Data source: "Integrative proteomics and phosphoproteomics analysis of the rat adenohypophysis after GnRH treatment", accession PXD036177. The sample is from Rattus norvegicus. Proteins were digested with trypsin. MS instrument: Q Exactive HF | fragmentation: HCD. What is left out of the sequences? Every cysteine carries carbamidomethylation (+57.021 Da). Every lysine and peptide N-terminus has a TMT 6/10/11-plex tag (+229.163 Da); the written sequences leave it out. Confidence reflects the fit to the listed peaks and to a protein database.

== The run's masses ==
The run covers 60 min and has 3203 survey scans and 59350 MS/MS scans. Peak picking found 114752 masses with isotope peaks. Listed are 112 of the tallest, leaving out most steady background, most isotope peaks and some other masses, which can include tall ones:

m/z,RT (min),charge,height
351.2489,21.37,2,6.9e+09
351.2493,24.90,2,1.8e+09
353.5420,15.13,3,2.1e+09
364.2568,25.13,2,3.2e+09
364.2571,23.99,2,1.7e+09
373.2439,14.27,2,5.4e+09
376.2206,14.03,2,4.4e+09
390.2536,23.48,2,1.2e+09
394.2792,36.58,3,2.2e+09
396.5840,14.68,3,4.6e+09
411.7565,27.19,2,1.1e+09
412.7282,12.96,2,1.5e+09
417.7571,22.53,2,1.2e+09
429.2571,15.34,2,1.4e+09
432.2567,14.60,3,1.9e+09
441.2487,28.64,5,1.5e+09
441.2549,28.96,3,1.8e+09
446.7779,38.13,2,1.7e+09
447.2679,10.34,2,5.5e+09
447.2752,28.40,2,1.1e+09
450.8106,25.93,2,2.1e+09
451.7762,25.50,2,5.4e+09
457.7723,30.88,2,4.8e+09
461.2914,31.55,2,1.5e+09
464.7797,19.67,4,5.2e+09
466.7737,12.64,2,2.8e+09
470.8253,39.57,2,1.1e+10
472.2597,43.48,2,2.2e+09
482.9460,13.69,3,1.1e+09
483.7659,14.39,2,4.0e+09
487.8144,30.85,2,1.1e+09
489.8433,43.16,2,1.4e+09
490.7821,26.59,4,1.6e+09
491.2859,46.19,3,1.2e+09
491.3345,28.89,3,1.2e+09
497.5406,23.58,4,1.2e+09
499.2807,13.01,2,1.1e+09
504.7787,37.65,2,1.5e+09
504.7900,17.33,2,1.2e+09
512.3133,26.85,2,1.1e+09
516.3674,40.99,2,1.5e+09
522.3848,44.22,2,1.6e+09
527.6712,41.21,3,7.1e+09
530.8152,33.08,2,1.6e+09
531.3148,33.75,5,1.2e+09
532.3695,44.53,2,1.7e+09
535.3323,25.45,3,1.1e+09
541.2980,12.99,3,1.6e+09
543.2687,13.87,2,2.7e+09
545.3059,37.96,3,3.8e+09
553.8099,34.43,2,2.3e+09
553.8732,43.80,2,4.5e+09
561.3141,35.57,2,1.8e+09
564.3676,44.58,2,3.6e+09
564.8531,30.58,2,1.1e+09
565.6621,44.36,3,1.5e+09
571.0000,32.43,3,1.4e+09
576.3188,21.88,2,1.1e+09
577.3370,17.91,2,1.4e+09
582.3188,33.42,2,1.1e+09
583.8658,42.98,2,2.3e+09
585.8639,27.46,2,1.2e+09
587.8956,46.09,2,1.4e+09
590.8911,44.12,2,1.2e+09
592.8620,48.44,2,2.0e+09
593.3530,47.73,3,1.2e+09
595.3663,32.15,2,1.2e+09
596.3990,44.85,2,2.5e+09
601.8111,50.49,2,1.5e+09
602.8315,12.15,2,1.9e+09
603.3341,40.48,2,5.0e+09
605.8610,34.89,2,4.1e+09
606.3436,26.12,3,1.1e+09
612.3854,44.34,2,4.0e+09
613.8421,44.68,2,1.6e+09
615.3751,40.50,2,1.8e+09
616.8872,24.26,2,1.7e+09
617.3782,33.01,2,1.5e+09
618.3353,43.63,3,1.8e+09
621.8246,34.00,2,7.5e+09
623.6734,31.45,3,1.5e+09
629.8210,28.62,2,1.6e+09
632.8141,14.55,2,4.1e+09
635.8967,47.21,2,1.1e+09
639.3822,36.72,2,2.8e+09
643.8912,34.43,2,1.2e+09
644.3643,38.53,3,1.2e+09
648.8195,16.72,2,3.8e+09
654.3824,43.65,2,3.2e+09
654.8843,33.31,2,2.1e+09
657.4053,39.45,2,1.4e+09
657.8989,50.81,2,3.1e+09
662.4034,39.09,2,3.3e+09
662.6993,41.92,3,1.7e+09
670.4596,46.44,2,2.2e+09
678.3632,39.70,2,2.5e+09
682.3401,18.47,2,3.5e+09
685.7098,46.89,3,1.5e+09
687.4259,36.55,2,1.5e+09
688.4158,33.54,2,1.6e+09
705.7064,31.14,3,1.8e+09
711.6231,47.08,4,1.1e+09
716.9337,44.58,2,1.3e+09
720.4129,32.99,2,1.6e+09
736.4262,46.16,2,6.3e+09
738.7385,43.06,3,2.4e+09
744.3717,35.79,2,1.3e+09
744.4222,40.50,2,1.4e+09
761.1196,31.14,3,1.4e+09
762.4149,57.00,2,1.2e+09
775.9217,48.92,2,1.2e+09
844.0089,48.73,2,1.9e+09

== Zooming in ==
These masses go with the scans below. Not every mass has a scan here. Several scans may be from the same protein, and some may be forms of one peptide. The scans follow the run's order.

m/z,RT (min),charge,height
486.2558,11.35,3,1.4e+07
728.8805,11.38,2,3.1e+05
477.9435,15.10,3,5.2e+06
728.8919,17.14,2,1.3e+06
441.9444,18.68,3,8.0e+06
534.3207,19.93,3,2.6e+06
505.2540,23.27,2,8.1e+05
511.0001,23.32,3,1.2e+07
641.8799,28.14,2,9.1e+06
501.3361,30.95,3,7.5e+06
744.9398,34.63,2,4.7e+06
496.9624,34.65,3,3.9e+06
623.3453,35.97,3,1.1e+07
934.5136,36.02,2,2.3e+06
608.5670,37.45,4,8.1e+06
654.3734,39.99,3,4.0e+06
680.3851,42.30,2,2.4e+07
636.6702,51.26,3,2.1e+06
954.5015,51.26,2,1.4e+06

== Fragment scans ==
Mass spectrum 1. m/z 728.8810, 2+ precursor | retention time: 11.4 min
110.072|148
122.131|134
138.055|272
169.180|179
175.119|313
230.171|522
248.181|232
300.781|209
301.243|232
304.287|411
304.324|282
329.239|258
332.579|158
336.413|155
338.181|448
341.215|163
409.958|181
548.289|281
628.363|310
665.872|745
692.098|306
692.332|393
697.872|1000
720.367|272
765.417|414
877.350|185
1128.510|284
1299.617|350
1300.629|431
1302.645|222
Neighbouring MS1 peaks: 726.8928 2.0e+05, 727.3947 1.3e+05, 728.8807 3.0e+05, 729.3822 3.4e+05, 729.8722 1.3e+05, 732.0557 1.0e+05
Assignments:
y1	175.119
y2	338.181
y5	692.332
y9	1128.510
b1	329.239
b4	628.363
b5	765.417
a1	301.243
p-NH3^2	720.367
imm. H	110.072
cleaved tag	230.171
Candidate: VNANHPQEYR
Confidence: very high
Not ruled out: nothing close

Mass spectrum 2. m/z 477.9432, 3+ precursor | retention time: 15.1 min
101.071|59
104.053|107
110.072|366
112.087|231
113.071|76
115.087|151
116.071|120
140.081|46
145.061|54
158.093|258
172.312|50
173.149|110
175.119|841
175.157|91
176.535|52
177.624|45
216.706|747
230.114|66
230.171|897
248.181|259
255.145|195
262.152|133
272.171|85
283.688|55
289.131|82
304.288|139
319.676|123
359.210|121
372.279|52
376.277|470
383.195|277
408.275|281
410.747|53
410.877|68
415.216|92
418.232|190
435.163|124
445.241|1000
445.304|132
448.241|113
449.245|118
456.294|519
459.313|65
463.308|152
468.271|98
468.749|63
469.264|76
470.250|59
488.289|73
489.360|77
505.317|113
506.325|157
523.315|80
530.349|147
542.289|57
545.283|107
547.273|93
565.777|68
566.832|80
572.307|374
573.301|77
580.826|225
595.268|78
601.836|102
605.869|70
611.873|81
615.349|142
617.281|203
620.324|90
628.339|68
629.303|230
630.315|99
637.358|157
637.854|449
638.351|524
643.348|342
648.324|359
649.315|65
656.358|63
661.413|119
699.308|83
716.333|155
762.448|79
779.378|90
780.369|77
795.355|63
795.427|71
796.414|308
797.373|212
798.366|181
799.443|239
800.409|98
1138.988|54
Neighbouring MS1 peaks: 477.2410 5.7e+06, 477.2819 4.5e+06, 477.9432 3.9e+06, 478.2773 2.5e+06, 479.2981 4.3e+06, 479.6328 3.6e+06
Assignments:
y1	175.119
y2	272.171
y5	617.281
y7^2	545.283
b3^2	408.275
b4^2	488.289
b6^2	580.826
y1-NH3	158.093
y2-NH3	255.145
b6-NH3^2	572.307
imm. Q	101.071
imm. R-NH3	112.087
cleaved tag	230.171
Candidate: IKDCGQPR
Confidence: moderate
Not ruled out: nothing close

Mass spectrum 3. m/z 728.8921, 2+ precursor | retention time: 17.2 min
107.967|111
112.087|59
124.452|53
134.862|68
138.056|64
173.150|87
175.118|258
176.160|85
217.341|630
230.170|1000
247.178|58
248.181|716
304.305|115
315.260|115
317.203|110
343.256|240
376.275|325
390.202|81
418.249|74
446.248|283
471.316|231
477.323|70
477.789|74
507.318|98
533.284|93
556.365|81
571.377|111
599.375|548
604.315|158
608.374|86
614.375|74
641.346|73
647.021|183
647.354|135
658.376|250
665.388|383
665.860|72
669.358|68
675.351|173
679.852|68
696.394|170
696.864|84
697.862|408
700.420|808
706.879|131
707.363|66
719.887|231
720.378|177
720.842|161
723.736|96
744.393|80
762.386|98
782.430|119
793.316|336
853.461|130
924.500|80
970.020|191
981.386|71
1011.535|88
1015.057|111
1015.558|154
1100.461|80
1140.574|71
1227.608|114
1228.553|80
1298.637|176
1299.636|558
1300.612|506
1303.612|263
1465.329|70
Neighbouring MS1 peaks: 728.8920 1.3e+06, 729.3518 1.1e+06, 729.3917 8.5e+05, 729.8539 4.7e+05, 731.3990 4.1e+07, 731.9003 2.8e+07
Assignments:
y1	376.275
y2	507.318
y3	608.374
y5	782.430
y6	853.461
y7	924.500
y8	1011.535
y9	1140.574
b1	317.203
b2	446.248
b3	533.284
b4	604.315
b5	675.351
b6	762.386
a2	418.249
a5	647.354
p-H2O^2	719.887
p-NH3^2	720.378
cleaved tag	230.170
Candidate: SESAASSTMK
Confidence: very high
Not ruled out: nothing close

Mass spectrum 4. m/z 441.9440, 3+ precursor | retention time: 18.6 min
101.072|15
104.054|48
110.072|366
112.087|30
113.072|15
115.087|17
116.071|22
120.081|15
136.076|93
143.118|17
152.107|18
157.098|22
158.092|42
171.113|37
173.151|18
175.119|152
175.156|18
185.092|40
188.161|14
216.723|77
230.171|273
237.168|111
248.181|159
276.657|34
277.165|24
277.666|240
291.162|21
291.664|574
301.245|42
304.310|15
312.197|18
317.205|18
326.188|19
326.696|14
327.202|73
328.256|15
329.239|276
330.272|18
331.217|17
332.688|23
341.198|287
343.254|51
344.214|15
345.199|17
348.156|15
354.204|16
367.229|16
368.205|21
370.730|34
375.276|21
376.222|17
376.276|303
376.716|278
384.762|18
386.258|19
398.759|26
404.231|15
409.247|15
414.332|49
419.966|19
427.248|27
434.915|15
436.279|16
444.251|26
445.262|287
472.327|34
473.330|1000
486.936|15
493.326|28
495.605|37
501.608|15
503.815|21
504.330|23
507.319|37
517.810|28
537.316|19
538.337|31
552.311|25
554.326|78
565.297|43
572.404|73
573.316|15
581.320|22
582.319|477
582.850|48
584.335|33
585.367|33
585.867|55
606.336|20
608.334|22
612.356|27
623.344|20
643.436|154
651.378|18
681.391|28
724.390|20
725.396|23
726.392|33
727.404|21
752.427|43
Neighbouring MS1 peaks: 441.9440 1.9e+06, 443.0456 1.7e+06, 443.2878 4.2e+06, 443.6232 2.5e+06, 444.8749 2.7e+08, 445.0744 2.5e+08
Assignments:
y1	376.276
y2	473.330
y2^2	237.168
y3	572.404
y4	643.436
b1	331.217
b2	445.262
b3	582.319
b3^2	291.664
b4	681.391
b4^2	341.198
b5	752.427
b5^2	376.716
b2-H2O	427.248
b3-NH3	565.297
b4-NH3^2	332.688
b5-NH3^2	368.205
a3	554.326
internal VA-CO	143.118
internal VA	171.113
imm. H	110.072
cleaved tag	230.171
Candidate: TNHVAVPK
Confidence: very high
Not ruled out: nothing close

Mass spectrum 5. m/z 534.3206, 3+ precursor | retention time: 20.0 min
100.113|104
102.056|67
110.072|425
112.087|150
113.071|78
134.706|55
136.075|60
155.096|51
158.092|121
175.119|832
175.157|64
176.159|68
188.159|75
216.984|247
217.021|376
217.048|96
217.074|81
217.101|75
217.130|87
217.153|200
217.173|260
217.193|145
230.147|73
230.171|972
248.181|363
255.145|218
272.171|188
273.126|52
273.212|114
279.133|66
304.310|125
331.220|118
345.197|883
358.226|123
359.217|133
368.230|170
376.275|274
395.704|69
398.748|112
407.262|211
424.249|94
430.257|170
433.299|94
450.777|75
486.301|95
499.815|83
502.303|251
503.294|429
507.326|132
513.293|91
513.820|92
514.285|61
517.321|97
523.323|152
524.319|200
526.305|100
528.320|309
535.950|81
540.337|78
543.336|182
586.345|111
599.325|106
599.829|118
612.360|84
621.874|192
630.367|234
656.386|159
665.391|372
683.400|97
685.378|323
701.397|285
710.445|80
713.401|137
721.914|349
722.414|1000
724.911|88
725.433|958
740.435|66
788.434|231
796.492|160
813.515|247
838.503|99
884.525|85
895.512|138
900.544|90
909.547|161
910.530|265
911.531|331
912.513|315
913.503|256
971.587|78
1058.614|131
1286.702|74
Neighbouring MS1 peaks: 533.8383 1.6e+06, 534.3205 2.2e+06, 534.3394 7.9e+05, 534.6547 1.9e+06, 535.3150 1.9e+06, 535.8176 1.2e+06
Assignments:
y1	175.119
y2	272.171
y5	813.515
y5^2	407.262
y6	900.544
y6^2	450.777
y7	971.587
y7^2	486.301
y8	1058.614
y9^2	586.345
y10^2	621.874
b1	359.217
b2	430.257
b3	543.336
b4	630.367
b5	701.397
b6	788.434
b9^2	665.391
y1-NH3	158.092
y2-NH3	255.145
y5-NH3	796.492
y5-NH3^2	398.748
b3-NH3	526.305
b4-H2O	612.360
b5-H2O	683.400
b9-H2O^2	656.386
a1	331.220
p-H2O^3	528.320
imm. R-NH3	112.087
cleaved tag	230.171
Candidate: Q(deam)ALSASPSKPR
Confidence: very high
Not ruled out: nothing close

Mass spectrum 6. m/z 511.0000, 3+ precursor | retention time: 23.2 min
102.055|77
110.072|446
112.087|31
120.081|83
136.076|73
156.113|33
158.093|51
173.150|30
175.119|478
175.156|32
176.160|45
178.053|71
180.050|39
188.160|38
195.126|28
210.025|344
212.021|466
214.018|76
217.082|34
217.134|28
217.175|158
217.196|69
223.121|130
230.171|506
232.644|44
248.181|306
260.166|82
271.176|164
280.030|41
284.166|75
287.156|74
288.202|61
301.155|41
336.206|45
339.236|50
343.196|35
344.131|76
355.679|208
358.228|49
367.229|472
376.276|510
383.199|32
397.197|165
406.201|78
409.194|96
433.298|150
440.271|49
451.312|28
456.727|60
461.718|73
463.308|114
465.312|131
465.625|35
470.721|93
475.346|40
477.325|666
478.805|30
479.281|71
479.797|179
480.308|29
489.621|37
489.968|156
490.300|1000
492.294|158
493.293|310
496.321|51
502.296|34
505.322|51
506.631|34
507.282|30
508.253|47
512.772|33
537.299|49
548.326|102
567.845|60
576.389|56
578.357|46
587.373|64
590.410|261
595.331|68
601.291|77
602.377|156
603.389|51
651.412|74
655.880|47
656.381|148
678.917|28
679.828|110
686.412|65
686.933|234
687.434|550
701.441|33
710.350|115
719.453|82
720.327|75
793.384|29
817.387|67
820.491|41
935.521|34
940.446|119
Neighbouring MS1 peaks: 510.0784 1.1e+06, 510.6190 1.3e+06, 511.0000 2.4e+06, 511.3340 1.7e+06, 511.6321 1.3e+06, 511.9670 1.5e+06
Assignments:
y1	376.276
y2	505.322
y3	602.377
y6^2	587.373
b2	358.228
b5^2	465.312
b7^2	578.357
imm. E	102.055
cleaved tag	230.171
Candidate: GATLKPEK
Confidence: very low
Not ruled out: nothing close
Further peaks fit a co-eluting peptide: HPMDTEITK [z=3] - y2 477.325, y3 590.410, b4 710.350, y4 719.453, y5 820.491, y6 935.521

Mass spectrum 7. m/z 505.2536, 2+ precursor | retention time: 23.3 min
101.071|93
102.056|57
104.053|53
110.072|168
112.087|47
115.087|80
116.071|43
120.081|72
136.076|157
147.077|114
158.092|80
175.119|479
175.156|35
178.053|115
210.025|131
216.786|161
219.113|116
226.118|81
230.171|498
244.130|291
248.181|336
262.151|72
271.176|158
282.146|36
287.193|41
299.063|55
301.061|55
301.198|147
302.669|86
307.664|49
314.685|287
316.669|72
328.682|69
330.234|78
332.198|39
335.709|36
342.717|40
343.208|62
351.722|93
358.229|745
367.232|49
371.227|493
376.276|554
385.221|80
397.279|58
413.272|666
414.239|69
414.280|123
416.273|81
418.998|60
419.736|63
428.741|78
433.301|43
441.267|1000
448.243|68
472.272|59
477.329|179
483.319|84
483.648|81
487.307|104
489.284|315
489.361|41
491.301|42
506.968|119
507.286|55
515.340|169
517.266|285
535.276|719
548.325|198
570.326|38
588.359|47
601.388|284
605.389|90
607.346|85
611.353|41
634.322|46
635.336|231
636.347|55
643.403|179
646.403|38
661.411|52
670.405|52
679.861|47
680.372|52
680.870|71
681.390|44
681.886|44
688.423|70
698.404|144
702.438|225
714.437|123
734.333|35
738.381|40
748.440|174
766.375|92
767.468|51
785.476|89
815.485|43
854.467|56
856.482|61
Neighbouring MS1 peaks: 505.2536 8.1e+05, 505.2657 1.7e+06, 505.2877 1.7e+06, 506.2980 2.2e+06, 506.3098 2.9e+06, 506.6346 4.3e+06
Assignments:
y1	147.077
y2	244.130
b1	358.229
b3	472.272
b4	635.336
b5	766.375
y2-H2O	226.118
a1	330.234
a5	738.381
imm. Q	101.071
imm. M	104.053
imm. Y	136.076
cleaved tag	230.171
Candidate: QGGYMPQ
Confidence: very low
Not ruled out: nothing close
Further peaks fit a co-eluting peptide: MSSPPPSPQK [z=3] - y1 376.276, b2 448.243, b3 535.276, y3 601.388, y4 688.423, y5 785.476

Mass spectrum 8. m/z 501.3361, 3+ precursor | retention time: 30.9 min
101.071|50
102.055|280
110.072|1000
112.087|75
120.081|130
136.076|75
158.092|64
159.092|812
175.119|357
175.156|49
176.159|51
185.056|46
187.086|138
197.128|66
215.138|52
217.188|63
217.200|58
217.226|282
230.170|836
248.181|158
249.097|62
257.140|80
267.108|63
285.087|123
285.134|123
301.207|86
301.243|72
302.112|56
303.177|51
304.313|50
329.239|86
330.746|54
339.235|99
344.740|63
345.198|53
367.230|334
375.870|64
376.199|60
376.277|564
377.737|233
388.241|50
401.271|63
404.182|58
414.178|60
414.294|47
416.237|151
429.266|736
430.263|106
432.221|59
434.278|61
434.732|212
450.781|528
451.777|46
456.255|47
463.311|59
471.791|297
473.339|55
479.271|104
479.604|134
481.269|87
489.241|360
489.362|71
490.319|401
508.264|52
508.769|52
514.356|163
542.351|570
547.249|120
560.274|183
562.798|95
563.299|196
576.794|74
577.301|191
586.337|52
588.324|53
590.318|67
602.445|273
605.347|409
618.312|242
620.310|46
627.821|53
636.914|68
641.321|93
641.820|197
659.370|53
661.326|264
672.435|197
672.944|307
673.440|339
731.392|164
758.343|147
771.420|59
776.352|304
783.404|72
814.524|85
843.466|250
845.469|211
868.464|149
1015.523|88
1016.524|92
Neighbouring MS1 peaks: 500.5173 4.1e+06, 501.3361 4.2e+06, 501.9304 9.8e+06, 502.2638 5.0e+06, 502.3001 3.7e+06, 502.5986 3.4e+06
Assignments:
y1	376.277
y2	489.362
y3	602.445
y5	814.524
b2^2	344.740
b4^2	450.781
cleaved tag	230.170
Candidate: TKPDILK
Confidence: high
Not ruled out: nothing close

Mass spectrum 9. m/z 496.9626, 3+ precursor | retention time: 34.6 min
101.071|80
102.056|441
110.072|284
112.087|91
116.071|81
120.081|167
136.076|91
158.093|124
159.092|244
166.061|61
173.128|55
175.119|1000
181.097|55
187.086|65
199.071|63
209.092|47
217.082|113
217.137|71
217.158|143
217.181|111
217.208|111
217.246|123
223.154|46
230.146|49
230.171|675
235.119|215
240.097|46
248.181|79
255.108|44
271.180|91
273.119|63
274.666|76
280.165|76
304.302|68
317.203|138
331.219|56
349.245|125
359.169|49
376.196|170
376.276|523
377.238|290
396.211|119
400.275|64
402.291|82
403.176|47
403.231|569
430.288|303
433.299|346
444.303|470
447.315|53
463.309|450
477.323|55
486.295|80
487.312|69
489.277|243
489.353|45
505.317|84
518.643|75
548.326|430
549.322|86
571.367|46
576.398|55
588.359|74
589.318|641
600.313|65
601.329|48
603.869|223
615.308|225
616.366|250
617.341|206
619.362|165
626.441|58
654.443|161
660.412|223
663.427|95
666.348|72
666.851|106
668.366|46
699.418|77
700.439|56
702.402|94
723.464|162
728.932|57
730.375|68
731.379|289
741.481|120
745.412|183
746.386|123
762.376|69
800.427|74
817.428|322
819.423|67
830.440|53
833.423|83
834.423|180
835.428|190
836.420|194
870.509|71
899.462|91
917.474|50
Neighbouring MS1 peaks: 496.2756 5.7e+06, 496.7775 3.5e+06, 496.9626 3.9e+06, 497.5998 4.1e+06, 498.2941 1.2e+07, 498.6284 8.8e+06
Assignments:
y1	376.276
y2	433.299
y3	548.326
y3^2	274.666
y4	619.362
y6	835.428
b1	331.219
b2	444.303
b4	654.443
b5	741.481
b6	870.509
y5-NH3	731.379
y6-H2O	817.428
b5-H2O	723.464
a4	626.441
imm. E	102.056
cleaved tag	230.171
Candidate: TLPLSEAN(deam)GK
Confidence: very high
Not ruled out: nothing close

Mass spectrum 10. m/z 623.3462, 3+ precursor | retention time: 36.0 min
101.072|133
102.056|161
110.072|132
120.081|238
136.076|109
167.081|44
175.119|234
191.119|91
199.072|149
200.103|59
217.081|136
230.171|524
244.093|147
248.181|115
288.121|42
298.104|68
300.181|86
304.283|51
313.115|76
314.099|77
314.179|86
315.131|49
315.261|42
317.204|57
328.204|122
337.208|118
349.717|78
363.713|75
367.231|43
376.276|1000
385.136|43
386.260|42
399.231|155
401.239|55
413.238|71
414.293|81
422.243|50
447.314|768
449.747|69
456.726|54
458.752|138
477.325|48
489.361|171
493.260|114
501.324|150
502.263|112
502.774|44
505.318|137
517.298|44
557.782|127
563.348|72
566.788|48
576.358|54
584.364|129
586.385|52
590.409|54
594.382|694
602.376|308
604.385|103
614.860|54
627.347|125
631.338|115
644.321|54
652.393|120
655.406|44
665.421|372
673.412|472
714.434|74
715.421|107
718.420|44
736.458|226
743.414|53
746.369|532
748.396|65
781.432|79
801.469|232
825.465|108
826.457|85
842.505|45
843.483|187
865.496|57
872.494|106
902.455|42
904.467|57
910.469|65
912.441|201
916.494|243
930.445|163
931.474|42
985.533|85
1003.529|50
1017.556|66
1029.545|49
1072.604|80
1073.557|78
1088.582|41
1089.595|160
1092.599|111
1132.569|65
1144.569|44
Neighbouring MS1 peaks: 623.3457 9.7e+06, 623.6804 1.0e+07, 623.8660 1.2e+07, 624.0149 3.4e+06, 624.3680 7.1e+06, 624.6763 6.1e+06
Assignments:
y1	376.276
y2	447.314
y3	594.382
y4	665.421
y5	736.458
y6	865.496
b2	414.293
b3	501.324
b4	602.376
b5	673.412
b6	801.469
b7	916.494
b8	1003.529
b9	1132.569
b4-H2O	584.364
b5-H2O	655.406
internal SEA	288.121
internal AQD	315.131
imm. Q	101.072
imm. E	102.056
imm. F	120.081
cleaved tag	230.171
Candidate: ALSTAQDSEAAFAK
Confidence: very high
Not ruled out: nothing close

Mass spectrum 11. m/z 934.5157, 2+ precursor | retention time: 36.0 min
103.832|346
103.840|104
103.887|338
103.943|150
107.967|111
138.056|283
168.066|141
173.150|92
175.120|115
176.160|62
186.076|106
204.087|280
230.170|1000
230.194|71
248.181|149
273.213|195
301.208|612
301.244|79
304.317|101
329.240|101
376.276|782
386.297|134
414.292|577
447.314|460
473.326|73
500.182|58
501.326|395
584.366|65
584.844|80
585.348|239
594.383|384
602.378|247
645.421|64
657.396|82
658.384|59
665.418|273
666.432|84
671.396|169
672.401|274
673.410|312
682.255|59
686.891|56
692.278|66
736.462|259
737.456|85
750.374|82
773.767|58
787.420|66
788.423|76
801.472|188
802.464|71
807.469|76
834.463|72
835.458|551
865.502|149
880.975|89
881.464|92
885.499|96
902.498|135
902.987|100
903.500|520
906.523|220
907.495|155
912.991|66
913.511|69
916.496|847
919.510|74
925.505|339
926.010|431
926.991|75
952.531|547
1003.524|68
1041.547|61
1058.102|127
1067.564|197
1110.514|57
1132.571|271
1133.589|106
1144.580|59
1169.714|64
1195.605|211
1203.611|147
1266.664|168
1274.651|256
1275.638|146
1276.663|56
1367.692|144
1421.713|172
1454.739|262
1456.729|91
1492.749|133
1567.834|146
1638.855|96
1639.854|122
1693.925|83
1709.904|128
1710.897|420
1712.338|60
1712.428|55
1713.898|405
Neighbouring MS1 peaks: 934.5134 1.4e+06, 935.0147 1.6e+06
Same neutral mass as scan 10, in a different charge state and at about the same time. The peaks in common include scan 10's b8, b9, y1, y2, y3, y4, y5 and y6.
Assignments:
y1	376.276
y2	447.314
y3	594.383
y4	665.418
y5	736.462
y6	865.502
y7	952.531
y8	1067.564
y9	1195.605
y10	1266.664
y11	1367.692
y12	1454.739
y13	1567.834
b1	301.208
b2	414.292
b3	501.326
b4	602.378
b5	673.410
b6	801.472
b7	916.496
b8	1003.524
b9	1132.571
b10	1203.611
b11	1274.651
b12	1421.713
b13	1492.749
b4-H2O	584.366
a1	273.213
a2	386.297
a3	473.326
p-H2O^2	925.505
p-NH3^2	926.010
cleaved tag	230.170
Candidate: ALSTAQDSEAAFAK
Confidence: very high
Not ruled out: nothing close

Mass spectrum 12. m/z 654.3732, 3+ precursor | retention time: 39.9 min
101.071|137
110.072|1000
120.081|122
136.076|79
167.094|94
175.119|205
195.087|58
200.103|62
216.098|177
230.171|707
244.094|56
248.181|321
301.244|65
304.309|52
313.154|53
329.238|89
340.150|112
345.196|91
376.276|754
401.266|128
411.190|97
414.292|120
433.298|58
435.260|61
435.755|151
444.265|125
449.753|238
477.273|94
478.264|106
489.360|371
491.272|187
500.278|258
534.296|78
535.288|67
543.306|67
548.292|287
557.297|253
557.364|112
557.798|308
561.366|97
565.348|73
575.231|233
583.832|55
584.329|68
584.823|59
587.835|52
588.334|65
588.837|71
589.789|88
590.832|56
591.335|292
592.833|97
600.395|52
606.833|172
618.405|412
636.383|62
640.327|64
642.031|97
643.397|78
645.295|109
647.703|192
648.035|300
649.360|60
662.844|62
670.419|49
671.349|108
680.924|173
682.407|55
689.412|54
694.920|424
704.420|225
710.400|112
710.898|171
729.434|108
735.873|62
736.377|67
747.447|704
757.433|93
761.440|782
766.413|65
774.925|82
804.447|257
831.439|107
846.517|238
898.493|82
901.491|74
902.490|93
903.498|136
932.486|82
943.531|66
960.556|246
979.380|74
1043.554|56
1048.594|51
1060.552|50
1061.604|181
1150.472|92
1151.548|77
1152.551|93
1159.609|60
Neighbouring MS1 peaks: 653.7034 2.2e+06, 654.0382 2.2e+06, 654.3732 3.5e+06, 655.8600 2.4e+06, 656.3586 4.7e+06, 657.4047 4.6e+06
Assignments:
y1	376.276
y2	489.360
y3	618.405
y4	747.447
y5	846.517
y6	960.556
y7	1061.604
b1	345.196
b2	444.265
b3	591.335
b4	704.420
b5	761.440
b6	898.493
b6^2	449.753
b7^2	500.278
b8^2	557.297
b9^2	606.833
b10^2	671.349
b11^2	735.873
y3-H2O	600.395
y4-H2O	729.434
y6-NH3	943.531
y8-H2O^2	590.832
b7-H2O^2	491.272
b8-H2O^2	548.292
b10-NH3^2	662.844
p-H2O^3	647.703
p-NH3^3	648.035
internal GH-CO	167.094
internal GH	195.087
internal TN	216.098
imm. H	110.072
imm. F	120.081
cleaved tag	230.171
b8^2+i	557.798
b11^2+i	736.377
Candidate: DVFLGHTNVEEIK selected as M+2
Confidence: very high
Not ruled out: nothing close

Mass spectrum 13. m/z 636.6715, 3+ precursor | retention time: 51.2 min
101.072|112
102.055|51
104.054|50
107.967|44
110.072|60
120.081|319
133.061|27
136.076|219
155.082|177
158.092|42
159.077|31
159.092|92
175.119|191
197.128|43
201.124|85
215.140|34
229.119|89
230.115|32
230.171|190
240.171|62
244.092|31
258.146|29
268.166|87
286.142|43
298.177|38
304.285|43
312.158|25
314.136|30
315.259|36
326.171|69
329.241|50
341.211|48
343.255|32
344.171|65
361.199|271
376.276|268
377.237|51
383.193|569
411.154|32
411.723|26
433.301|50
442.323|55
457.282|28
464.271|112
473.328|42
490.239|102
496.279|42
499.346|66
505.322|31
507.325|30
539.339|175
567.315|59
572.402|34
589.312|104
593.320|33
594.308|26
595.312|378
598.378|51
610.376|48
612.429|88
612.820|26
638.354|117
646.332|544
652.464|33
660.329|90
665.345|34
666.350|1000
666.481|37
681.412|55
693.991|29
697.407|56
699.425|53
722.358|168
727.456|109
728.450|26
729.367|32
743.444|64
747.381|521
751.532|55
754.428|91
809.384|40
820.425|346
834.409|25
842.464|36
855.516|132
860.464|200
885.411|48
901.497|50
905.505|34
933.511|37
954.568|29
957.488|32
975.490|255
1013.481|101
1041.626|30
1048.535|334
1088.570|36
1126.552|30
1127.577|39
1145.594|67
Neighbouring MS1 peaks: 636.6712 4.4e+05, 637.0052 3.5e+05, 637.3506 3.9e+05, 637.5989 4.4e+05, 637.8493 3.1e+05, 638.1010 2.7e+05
Assignments:
y1	175.119
y2	361.199
y3	490.239
y4	589.312
y5	646.332
y6	747.381
y7	860.464
y8	975.490
y9	1088.570
y10	1145.594
b1	377.237
b2	464.271
b3	595.312
b4	666.350
b6	820.425
b7	933.511
b8	1048.535
y1-NH3	158.092
y2-NH3	344.171
y6-H2O	729.367
y8-H2O	957.488
y10-H2O	1127.577
y11-H2O^2	612.820
a3	567.315
a4	638.354
internal PG	155.082
internal TG	159.077
internal LT-H2O	197.128
internal LD-CO	201.124
internal LT	215.140
internal LD	229.119
internal TGV	258.146
internal PGL	268.166
internal GLD	286.142
internal PGLD	383.193
internal PGLDL	496.279
imm. E	102.055
imm. M	104.054
imm. F	120.081
imm. W	159.092
cleaved tag	230.171
Candidate: FSMAPGLDLTGVEWR
Confidence: very high
Not ruled out: nothing close
Further peaks fit a co-eluting peptide: IVGLDQVTGMTETAFGSAYK [z=4] - y1 376.276, b2 442.323, b3 499.346, y2 539.339, y3 610.376, b4 612.429, y4 697.407, b5 727.456, y5 754.428, b6 855.516, y6 901.497

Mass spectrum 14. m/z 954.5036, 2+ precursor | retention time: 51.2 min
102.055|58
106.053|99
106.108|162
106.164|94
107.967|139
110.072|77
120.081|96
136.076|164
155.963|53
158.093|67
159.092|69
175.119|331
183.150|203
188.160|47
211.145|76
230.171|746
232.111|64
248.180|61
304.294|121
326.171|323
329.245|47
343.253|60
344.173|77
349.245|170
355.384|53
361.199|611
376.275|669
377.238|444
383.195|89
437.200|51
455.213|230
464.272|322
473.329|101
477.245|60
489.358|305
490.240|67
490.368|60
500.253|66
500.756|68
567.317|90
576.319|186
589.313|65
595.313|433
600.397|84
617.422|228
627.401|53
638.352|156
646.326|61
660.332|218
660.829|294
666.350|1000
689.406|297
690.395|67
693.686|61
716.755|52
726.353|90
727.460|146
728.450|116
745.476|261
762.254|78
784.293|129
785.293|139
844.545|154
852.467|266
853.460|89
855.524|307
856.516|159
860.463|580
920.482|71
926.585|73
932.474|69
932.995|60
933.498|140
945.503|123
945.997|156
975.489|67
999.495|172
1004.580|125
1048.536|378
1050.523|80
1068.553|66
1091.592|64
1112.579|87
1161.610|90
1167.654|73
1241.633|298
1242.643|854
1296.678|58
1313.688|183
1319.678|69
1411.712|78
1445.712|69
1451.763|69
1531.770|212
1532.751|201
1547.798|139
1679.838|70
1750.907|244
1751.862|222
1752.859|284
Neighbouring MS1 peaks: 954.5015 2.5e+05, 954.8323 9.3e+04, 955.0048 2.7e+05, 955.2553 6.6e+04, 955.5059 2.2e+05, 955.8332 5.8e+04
Same neutral mass as scan 13, at another charge and at about the same time. Shared peaks include scan 13's b8, y1, y2, y3, y4, y5, y7 and y8.
Assignments:
y1	175.119
y2	361.199
y3	490.240
y4	589.313
y5	646.326
y7	860.463
y8	975.489
y11	1242.643
y12	1313.688
y14	1531.770
b1	377.238
b2	464.272
b3	595.313
b4	666.350
b7	933.498
b8	1048.536
b9	1161.610
b11	1319.678
b13	1547.798
y1-NH3	158.093
y2-NH3	344.173
a1	349.245
a3	567.317
a4	638.352
p-H2O^2	945.503
p-NH3^2	945.997
internal PGLD	383.195
imm. E	102.055
imm. F	120.081
imm. W	159.092
cleaved tag	230.171
Candidate: FSMAPGLDLTGVEWR
Confidence: very high
Not ruled out: nothing close

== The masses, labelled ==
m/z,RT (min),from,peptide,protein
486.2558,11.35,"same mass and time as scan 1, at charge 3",VNANHPQEYR,Il6st
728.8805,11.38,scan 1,VNANHPQEYR,Il6st
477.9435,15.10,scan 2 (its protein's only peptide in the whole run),IKDCGQPR (uncertain),"C1r, if the peptide is right (rests on one peptide)"
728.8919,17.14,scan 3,SESAASSTMK,Terf2
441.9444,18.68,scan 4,TNHVAVPK,Il6st
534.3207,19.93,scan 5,Q(deam)ALSASPSKPR,Terf2
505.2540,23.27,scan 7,QGGYMPQ (only a guess),"Il6st, if the peptide is right"
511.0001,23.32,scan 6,GATLKPEK (only a guess),"Tapbpl, if the peptide is right"
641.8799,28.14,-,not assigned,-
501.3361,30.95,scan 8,TKPDILK,Zyg11b
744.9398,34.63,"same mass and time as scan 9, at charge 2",TLPLSEAN(deam)GK,Il6st
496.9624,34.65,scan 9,TLPLSEAN(deam)GK,Il6st
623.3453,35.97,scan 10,ALSTAQDSEAAFAK,Terf2
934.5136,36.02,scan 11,ALSTAQDSEAAFAK,Terf2
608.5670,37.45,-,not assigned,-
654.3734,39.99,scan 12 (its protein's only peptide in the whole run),DVFLGHTNVEEIK selected as M+2,C1r (rests on one peptide)
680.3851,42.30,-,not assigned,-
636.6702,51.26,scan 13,FSMAPGLDLTGVEWR,Tapbpl
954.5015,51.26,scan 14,FSMAPGLDLTGVEWR,Tapbpl

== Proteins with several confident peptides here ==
- Scans 1, 4 and 9: 3 peptides of Interleukin-6 receptor subunit beta (Il6st, P40190). These scans cover residues 69-76, 335-344 and 352-361 of its 918 residues. Scan 7 may belong here too.
- Scans 3, 5, 10 and 11: 3 peptides of Telomeric repeat-binding factor (Terf2, D3ZJF7). These scans cover residues 285-294, 331-344 and 419-429 of its 536 residues.